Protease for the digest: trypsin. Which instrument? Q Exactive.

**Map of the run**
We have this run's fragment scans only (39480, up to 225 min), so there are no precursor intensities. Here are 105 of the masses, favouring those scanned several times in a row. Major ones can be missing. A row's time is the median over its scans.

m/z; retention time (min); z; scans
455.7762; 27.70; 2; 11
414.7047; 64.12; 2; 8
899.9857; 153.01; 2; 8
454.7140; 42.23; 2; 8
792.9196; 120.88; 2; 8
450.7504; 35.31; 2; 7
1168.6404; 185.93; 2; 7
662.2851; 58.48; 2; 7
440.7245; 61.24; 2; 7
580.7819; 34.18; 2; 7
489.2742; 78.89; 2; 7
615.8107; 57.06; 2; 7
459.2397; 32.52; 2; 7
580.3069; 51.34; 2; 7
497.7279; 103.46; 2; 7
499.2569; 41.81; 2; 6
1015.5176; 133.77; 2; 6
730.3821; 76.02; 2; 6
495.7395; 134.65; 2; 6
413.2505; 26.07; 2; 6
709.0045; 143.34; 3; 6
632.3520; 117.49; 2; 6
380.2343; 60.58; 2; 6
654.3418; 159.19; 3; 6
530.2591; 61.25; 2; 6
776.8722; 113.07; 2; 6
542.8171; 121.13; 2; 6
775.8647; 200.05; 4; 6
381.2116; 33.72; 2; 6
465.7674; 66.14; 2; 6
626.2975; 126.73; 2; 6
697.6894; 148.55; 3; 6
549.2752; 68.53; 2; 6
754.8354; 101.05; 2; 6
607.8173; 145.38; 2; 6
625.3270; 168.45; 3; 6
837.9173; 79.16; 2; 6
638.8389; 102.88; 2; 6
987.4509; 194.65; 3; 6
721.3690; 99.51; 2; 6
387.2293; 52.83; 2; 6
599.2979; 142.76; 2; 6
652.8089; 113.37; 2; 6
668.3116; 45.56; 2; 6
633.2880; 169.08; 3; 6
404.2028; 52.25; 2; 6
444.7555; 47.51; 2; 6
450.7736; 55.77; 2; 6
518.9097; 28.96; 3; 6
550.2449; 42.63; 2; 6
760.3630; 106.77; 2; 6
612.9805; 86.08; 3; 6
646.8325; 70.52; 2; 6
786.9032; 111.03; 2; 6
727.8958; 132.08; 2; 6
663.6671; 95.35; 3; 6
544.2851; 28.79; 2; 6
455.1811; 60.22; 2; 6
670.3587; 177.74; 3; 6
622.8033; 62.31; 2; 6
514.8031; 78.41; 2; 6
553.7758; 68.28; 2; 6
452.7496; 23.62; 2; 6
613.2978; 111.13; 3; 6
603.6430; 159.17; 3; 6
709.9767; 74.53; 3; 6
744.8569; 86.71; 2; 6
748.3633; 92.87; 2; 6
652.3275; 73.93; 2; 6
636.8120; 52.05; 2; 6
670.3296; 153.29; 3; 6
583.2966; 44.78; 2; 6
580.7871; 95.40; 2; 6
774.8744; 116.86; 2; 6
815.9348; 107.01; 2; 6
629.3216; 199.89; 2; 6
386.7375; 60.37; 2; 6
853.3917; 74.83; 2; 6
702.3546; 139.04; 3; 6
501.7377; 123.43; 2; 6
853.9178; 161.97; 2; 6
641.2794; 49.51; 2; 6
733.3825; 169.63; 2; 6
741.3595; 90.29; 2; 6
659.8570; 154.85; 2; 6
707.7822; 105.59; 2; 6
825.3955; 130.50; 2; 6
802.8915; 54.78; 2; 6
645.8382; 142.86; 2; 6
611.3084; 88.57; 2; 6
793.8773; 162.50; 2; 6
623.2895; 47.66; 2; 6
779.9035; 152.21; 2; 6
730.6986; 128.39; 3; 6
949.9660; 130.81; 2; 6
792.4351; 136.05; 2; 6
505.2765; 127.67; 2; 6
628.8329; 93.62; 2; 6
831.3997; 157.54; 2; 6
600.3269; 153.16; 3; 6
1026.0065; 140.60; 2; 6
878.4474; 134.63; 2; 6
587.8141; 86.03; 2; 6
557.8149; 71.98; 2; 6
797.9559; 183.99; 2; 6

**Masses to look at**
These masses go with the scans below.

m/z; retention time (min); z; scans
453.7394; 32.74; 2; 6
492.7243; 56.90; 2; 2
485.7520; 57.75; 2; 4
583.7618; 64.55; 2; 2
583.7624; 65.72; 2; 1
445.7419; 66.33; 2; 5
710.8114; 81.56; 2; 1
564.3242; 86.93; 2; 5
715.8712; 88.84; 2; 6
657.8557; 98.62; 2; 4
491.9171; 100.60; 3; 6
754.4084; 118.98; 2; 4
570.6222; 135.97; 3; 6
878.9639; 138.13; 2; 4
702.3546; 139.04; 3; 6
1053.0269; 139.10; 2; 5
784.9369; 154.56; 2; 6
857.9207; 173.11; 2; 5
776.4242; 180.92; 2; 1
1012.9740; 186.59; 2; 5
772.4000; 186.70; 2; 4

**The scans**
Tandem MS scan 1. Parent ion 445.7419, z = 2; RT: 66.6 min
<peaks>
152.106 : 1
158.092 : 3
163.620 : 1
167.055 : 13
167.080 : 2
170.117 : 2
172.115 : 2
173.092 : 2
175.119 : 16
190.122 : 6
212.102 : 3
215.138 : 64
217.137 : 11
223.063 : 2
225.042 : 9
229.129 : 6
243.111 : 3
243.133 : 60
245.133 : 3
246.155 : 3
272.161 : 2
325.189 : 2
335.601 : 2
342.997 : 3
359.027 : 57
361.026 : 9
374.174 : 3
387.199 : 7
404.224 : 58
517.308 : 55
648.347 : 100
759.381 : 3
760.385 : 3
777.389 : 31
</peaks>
Annotation: 648.347 -> y6, 215.138 -> a2, 243.133 -> b2, 404.224 -> y4, 517.308 -> y5, 777.389 -> y7, 175.119 -> y1, 217.137 -> int ML-CO, 387.199 -> y4-NH3, 229.129 -> y2-NH3, 759.381 -> y7-H2O, 158.092 -> y1-NH3, 374.174 -> b3, 246.155 -> y2, 245.133 -> int ML, 272.161 -> int LGT, 173.092 -> int TA
Sequences that fit:
  LEMLGTAR (50%)
  IEMLGTAR (50%)
I/L variants: identical fragment masses.

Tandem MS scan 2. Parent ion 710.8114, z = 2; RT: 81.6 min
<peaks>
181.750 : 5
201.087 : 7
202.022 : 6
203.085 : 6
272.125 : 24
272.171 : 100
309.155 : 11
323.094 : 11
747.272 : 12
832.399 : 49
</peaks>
Annotation: 272.171 -> y2, 832.399 -> y7, 272.125 -> b3, 201.087 -> b2, 203.085 -> int AM
Sequences that fit:
  EAAMADP(+15.99)ANFDPR (70%)
  EAAM(+15.99)ADPANFDPR (15%)
Too few site-determining ions to place the modification firmly.

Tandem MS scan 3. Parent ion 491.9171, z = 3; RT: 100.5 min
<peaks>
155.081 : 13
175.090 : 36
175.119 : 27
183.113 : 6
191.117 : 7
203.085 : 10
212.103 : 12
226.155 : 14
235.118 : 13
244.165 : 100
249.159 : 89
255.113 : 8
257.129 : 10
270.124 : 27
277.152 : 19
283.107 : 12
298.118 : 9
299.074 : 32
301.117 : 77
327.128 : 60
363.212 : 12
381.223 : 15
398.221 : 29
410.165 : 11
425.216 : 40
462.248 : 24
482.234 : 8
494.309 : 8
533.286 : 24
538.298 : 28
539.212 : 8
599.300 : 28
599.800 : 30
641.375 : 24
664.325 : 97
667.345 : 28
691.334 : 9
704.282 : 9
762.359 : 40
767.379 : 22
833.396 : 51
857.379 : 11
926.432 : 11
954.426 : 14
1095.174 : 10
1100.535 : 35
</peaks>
Annotation: no assignments
Sequences that fit: no confident match

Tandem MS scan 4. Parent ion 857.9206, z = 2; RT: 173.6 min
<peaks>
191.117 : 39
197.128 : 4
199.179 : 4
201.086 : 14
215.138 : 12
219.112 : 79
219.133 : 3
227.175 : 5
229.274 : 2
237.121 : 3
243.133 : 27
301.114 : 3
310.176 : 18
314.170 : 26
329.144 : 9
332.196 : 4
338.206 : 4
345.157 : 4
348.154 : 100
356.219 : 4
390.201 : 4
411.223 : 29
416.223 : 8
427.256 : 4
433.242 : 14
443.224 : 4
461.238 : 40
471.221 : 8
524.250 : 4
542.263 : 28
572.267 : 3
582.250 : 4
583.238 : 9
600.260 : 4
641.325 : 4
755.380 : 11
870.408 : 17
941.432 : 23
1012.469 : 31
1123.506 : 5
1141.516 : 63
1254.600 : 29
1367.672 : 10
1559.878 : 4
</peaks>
Annotation: 348.154 -> b3, 219.112 -> b2, 1141.516 -> y10, 461.238 -> b4, 191.117 -> a2, 1012.469 -> y9, 1254.600 -> y11, 411.223 -> y3, 542.263 -> y4, 243.133 -> int EL, 314.170 -> int AEL, 941.432 -> y8, 310.176 -> y2, 870.408 -> y7, 433.242 -> a4, 201.086 -> int AE, 215.138 -> int EL-CO, 755.380 -> y6, 1367.672 -> y12, 329.144 -> int DNV, 471.221 -> y8++, 1123.506 -> y10-H2O, 227.175 -> int LI, 199.179 -> int LI-CO, 443.224 -> b4-H2O, 338.206 -> int ELI-H2O, 524.250 -> y4-H2O, 641.325 -> y5, 427.256 -> int AELI, 356.219 -> int ELI, 345.157 -> int NVM, 301.114 -> int ADN
Sequences that fit:
  FAELIQ(+0.98)AADNVMTYK (99%)

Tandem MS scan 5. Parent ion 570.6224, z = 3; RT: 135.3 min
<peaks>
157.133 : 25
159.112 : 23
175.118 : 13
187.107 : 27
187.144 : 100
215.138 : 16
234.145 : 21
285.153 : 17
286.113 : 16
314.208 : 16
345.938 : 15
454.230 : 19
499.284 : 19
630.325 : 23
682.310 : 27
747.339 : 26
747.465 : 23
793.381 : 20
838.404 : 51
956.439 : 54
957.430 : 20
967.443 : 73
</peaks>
Annotation: 187.144 -> a2, 967.443 -> y9, 838.404 -> y8, 682.310 -> y6, 630.325 -> b6, 234.145 -> y2, 499.284 -> b5, 454.230 -> y4, 285.153 -> int VAN, 215.138 -> b2, 314.208 -> b3, 286.113 -> int NNG
Sequences that fit:
  TLVANMIEGVNNGYSK (99%)

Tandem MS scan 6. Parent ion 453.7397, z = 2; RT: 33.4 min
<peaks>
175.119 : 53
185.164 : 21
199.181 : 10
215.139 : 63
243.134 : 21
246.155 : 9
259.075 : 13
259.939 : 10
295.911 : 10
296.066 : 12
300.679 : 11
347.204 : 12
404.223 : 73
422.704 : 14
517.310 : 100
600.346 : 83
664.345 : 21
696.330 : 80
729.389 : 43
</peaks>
Annotation: 517.310 -> y5, 600.346 -> y6-CH4SO, 404.223 -> y4, 215.139 -> a2, 175.119 -> y1, 729.389 -> y7-CH4SO, 664.345 -> y6, 243.134 -> b2, 347.204 -> y3, 246.155 -> y2
Sequences that fit:
  LEM(+15.99)LGTAR (50%)
  IEM(+15.99)LGTAR (50%)
I/L variants: identical fragment masses.

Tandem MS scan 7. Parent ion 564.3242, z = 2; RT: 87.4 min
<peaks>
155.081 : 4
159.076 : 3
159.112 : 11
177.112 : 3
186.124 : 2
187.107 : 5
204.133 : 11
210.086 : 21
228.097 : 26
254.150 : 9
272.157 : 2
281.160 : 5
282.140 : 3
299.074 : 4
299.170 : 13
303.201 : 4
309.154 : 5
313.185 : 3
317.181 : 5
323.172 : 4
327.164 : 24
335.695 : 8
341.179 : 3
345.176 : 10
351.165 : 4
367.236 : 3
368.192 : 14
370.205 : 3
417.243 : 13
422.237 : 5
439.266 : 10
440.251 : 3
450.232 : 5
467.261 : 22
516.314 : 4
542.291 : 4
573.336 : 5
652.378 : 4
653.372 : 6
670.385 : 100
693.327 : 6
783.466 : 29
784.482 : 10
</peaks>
Annotation: 670.385 -> y7, 783.466 -> y8, 228.097 -> b3-H2O, 327.164 -> b4-H2O, 467.261 -> int PGVNV, 368.192 -> int PGVN, 417.243 -> y4, 204.133 -> y2, 345.176 -> b4, 254.150 -> int PGV, 335.695 -> y7++, 573.336 -> y6, 187.107 -> y2-NH3, 317.181 -> a4, 155.081 -> int PG, 516.314 -> y5, 303.201 -> y3, 440.251 -> b5-H2O, 159.076 -> b2, 313.185 -> int VNV, 370.205 -> int GVNV, 186.124 -> y2-H2O
Sequences that fit:
  GTSVLPGVNVGK (99%)

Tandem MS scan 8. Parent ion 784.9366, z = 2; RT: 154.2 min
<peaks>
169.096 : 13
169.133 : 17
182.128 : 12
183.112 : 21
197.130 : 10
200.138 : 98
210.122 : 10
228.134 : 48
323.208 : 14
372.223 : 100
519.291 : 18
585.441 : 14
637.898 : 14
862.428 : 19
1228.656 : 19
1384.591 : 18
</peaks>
Annotation: 372.223 -> y4, 200.138 -> a2, 228.134 -> b2, 862.428 -> y8, 1228.656 -> y12, 519.291 -> y5, 169.133 -> int PV-CO, 323.208 -> b3-H2O, 169.096 -> int PA, 197.130 -> int PV, 210.122 -> b2-H2O
Sequences that fit:
  QVIGPVLDVEFPAGK (90%)

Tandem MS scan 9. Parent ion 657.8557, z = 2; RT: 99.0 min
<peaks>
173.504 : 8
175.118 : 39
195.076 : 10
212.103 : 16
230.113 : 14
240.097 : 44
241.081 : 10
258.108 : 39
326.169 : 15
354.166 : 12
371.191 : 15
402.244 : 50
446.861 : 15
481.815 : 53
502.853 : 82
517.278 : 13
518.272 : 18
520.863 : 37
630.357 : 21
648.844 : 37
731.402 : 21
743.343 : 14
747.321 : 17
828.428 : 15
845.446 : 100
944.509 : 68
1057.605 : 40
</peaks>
Annotation: 845.446 -> y7, 944.509 -> y8, 402.244 -> y3, 240.097 -> b2-H2O, 1057.605 -> y9, 258.108 -> b2, 175.118 -> y1, 648.844 -> precursor-H2O++, 731.402 -> y6, 630.357 -> y5, 371.191 -> b3, 828.428 -> y7-NH3, 230.113 -> a2, 517.278 -> y4, 354.166 -> b3-NH3, 241.081 -> b2-NH3
Sequences that fit:
  QELVNTLDQVR (99%)

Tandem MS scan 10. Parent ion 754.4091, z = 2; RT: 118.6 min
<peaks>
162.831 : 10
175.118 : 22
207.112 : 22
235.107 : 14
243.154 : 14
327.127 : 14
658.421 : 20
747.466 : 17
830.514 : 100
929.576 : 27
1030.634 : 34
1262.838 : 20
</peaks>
Annotation: 830.514 -> y8, 1030.634 -> y10, 929.576 -> y9, 207.112 -> a2, 175.118 -> y1, 658.421 -> y6, 235.107 -> b2
Sequences that fit:
  AYGGETVTAGSILIR (90%)

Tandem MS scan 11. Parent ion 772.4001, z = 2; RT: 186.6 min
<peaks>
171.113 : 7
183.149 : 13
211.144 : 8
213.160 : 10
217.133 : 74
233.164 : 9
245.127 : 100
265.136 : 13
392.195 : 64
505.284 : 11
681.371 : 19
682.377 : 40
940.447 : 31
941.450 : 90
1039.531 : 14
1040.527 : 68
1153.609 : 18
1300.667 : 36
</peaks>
Annotation: 245.127 -> b2, 217.133 -> a2, 392.195 -> b3, 940.447 -> y8, 681.371 -> y5, 1039.531 -> y9, 505.284 -> b4, 213.160 -> int LV
Sequences that fit:
  PFFLVGSDYVFPR (90%)

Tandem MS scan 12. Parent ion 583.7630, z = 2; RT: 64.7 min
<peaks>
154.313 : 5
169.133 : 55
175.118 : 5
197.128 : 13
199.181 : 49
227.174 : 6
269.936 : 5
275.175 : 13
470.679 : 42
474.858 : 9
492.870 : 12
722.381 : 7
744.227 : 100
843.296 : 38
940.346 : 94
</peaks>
Annotation: 744.227 -> y7, 940.346 -> y9, 169.133 -> int PV-CO, 199.181 -> a2, 843.296 -> y8, 197.128 -> int PV, 227.174 -> b2
Sequences that fit:
  LIPVGGSEEED with a sodium ion in place of a proton (+21.982 Da) (unlocalised) (40%)

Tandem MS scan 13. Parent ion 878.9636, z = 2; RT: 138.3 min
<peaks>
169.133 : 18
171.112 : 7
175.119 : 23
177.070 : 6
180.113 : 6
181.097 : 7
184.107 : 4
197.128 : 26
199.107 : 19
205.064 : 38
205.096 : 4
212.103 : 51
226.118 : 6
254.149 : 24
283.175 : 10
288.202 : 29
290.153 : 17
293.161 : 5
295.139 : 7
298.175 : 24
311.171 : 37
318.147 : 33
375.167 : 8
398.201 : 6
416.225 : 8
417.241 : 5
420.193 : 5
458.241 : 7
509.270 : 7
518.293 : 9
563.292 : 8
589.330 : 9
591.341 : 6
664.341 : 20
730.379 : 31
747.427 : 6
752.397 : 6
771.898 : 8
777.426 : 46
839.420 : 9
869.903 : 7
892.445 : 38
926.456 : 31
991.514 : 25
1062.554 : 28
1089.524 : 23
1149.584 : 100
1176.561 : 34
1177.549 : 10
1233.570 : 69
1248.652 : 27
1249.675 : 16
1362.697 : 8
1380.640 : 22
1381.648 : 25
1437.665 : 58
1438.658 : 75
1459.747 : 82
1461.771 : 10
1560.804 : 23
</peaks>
Annotation: 1149.584 -> y11, 1459.747 -> y14, 212.103 -> int PN, 777.426 -> y7, 892.445 -> y8, 311.171 -> int PNV, 730.379 -> y14++, 1062.554 -> y10, 1248.652 -> y12, 197.128 -> b2, 991.514 -> y9, 298.175 -> b3, 1560.804 -> y15, 175.119 -> y1, 664.341 -> y6, 199.107 -> int PT, 169.133 -> a2, 416.225 -> y4, 771.898 -> y15-H2O++, 563.292 -> y5, 1362.697 -> y13, 171.112 -> int AV, 181.097 -> int PT-H2O, 509.270 -> b5, 398.201 -> int PNVS, 205.096 -> int FG, 184.107 -> int PN-CO
Sequences that fit:
  VPTPNVSAVDLTFGPSR (99%)

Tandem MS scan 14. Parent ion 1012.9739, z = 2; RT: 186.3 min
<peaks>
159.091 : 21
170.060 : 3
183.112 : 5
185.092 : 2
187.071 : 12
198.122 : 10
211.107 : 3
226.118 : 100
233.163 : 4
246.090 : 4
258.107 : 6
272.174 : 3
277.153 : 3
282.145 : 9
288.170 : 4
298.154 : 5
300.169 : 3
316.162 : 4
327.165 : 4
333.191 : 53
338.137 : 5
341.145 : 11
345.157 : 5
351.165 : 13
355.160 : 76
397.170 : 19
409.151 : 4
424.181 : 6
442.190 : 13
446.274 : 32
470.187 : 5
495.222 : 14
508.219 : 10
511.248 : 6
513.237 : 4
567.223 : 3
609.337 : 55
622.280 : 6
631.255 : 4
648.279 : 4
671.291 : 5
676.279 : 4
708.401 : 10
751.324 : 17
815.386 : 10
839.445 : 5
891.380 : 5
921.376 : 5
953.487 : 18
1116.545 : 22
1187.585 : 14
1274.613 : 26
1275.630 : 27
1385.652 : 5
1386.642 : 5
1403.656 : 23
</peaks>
Annotation: 226.118 -> int PQ, 355.160 -> int PQE, 609.337 -> y4, 333.191 -> y2, 446.274 -> y3, 1274.613 -> y10, 1403.656 -> y11, 1116.545 -> y8, 159.091 -> imm W, 397.170 -> b4, 953.487 -> y7, 751.324 -> b7, 1187.585 -> y9, 442.190 -> int PQES, 187.071 -> int AD, 341.145 -> int DPQ, 508.219 -> int YNMV, 198.122 -> int PQ-CO, 708.401 -> y5, 282.145 -> b3, 258.107 -> int QE, 622.280 -> b6, 470.187 -> int DPQE, 183.112 -> a2, 891.380 -> b9-H2O, 345.157 -> int NMV, 839.445 -> y6, 1386.642 -> y11-NH3, 1385.652 -> y11-H2O, 409.151 -> int YNM, 246.090 -> int NM, 316.162 -> y2-NH3, 300.169 -> int LW, 272.174 -> int LW-CO, 277.153 -> int YL, 211.107 -> b2
Sequences that fit:
  (-17.03)-QVADPQESAYNMVYLWK (99%)

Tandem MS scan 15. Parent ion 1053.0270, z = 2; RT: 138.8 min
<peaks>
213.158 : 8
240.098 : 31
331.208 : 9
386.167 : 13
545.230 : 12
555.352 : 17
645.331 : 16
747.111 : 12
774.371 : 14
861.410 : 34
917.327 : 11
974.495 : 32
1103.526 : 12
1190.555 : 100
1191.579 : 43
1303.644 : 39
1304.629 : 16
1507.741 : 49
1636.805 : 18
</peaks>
Annotation: 1190.555 -> y11, 1507.741 -> y14, 1303.644 -> y12, 861.410 -> y8, 974.495 -> y9, 1636.805 -> y15, 645.331 -> y6, 774.371 -> y7, 386.167 -> int QQE, 1103.526 -> y10, 331.208 -> y3, 213.158 -> b2
Sequences that fit:
  VLQQEGFISEISEQGEGVR (99%)

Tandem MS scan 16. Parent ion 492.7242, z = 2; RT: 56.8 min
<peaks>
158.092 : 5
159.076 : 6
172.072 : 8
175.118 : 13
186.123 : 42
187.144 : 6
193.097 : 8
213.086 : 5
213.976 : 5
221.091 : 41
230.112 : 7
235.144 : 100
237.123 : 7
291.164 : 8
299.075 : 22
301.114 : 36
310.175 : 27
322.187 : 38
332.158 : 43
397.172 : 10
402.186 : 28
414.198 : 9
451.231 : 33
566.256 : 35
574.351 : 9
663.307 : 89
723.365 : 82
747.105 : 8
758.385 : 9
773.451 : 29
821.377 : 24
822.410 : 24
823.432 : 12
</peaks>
Annotation: 663.307 -> y5, 332.158 -> y5++, 221.091 -> b2, 322.187 -> y2, 566.256 -> y4, 451.231 -> y3, 402.186 -> y7-H2O++, 821.377 -> y7, 175.118 -> y1, 193.097 -> a2, 159.076 -> int GT, 213.086 -> int PD, 158.092 -> y1-NH3
Sequences that fit:
  YGTPDEFR (99%)

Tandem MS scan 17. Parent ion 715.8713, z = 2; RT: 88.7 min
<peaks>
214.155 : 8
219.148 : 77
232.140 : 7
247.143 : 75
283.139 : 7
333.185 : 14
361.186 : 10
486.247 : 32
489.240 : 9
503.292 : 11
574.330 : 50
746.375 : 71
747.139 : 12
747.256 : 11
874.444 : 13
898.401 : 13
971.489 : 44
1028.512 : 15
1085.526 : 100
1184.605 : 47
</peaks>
Annotation: 1085.526 -> y12, 219.148 -> a2, 247.143 -> b2, 746.375 -> y8, 574.330 -> y6, 1184.605 -> y13, 971.489 -> y10, 486.247 -> y10++, 1028.512 -> y11, 333.185 -> y3, 874.444 -> y9, 503.292 -> y5, 283.139 -> int GPQ, 232.140 -> y2
Sequences that fit:
  FVVGGPQGDAGLTGR (99%)

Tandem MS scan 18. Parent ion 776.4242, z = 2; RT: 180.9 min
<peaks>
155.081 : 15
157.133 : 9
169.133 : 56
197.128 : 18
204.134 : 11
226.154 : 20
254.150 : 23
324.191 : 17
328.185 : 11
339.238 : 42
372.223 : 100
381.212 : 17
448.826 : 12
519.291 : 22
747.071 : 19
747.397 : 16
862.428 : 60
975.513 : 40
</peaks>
Against scan 8, this peptide measures about 17.02 Da lighter. The peaks in common include that scan's y4, y5 and y8.
Annotation: 372.223 -> y4, 862.428 -> y8, 169.133 -> int PV-CO, 975.513 -> y9, 254.150 -> int GPV, 519.291 -> y5, 197.128 -> int PV, 381.212 -> b4, 324.191 -> b3, 747.397 -> y7, 155.081 -> int GP, 328.185 -> int VLD, 204.134 -> y2
Sequences that fit:
  (-17.03)-QVIGPVLDVEFPAGK (99%)

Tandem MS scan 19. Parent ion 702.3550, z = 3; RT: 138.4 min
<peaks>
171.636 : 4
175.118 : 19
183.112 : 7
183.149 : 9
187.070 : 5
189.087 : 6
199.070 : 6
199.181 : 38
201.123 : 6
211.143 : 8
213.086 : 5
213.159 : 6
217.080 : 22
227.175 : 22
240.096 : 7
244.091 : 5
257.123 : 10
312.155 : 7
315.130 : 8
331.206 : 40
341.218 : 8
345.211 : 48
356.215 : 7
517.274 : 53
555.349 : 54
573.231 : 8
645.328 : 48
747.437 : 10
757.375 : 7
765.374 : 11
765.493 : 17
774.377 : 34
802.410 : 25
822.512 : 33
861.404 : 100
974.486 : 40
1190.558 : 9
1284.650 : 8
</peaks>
The same neutral mass as scan 15, in a different charge state and at about the same time. Recurring here: that scan's b2, y3, y6, y7, y8, y9 and y11.
Annotation: 861.404 -> y8, 517.274 -> y5, 645.328 -> y6, 331.206 -> y3, 974.486 -> y9, 774.377 -> y7, 802.410 -> b7, 217.080 -> int SE, 175.118 -> y1, 257.123 -> int QQ, 1190.558 -> y11, 341.218 -> b3, 315.130 -> int QEG, 183.112 -> int IS-H2O, 213.159 -> b2, 201.123 -> int IS, 199.070 -> int SE-H2O, 189.087 -> int SE-CO, 244.091 -> int GEG, 187.070 -> int EG
Sequences that fit:
  VLQQEGFISEISEQGEGVR (99%)

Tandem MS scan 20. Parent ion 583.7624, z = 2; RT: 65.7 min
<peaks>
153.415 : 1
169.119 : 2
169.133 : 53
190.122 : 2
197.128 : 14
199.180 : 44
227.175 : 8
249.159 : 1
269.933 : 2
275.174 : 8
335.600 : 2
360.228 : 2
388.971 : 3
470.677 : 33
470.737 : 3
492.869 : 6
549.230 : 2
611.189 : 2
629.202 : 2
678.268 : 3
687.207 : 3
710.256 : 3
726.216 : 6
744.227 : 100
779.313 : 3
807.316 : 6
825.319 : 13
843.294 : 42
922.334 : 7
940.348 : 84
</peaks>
Annotation: 744.227 -> y7, 940.348 -> y9, 169.133 -> int PV-CO, 199.180 -> a2, 843.294 -> y8, 197.128 -> int PV, 227.175 -> b2, 922.334 -> y9-H2O, 726.216 -> y7-H2O, 687.207 -> y6, 549.230 -> int PVGGSE(+21.98)
Sequences that fit:
  LIPVGGSEEED plus a sodium ion in place of a proton (+21.982 Da), site not determined (40%)

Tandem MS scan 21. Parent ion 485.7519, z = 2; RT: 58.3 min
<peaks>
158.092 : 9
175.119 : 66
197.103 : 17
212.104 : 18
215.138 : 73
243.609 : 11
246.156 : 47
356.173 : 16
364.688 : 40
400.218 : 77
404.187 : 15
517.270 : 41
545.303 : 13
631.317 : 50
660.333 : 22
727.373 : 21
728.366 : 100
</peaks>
Annotation: 728.366 -> y6, 215.138 -> a2, 175.119 -> y1, 631.317 -> y5, 517.270 -> y4, 364.688 -> y6++, 212.104 -> int PN, 356.173 -> y6-NH3++, 404.187 -> y3, 158.092 -> y1-NH3
Sequences that fit:
  ELPNINDR (99%)

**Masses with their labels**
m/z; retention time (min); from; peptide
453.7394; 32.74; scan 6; LEM(+15.99)LGTAR (I or L uncertain)
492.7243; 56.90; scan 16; YGTPDEFR
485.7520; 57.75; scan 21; ELPNINDR
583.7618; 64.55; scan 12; LIPVGGSEEED with a sodium ion in place of a proton (+21.982 Da) (unlocalised) (only a guess)
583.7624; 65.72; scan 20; LIPVGGSEEED plus a sodium ion in place of a proton (+21.982 Da), site not determined (only a guess)
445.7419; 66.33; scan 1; LEMLGTAR (I or L uncertain)
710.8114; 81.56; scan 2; EAAMADP(+15.99)ANFDPR (site uncertain)
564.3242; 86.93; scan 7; GTSVLPGVNVGK
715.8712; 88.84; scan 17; FVVGGPQGDAGLTGR
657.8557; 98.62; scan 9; QELVNTLDQVR
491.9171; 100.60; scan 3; not assigned
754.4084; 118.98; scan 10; AYGGETVTAGSILIR
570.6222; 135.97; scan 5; TLVANMIEGVNNGYSK
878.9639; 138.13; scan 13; VPTPNVSAVDLTFGPSR
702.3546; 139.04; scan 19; VLQQEGFISEISEQGEGVR
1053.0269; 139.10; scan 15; VLQQEGFISEISEQGEGVR
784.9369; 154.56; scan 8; QVIGPVLDVEFPAGK
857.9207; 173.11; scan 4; FAELIQ(+0.98)AADNVMTYK
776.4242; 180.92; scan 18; (-17.03)-QVIGPVLDVEFPAGK
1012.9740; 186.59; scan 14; (-17.03)-QVADPQESAYNMVYLWK
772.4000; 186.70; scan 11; PFFLVGSDYVFPR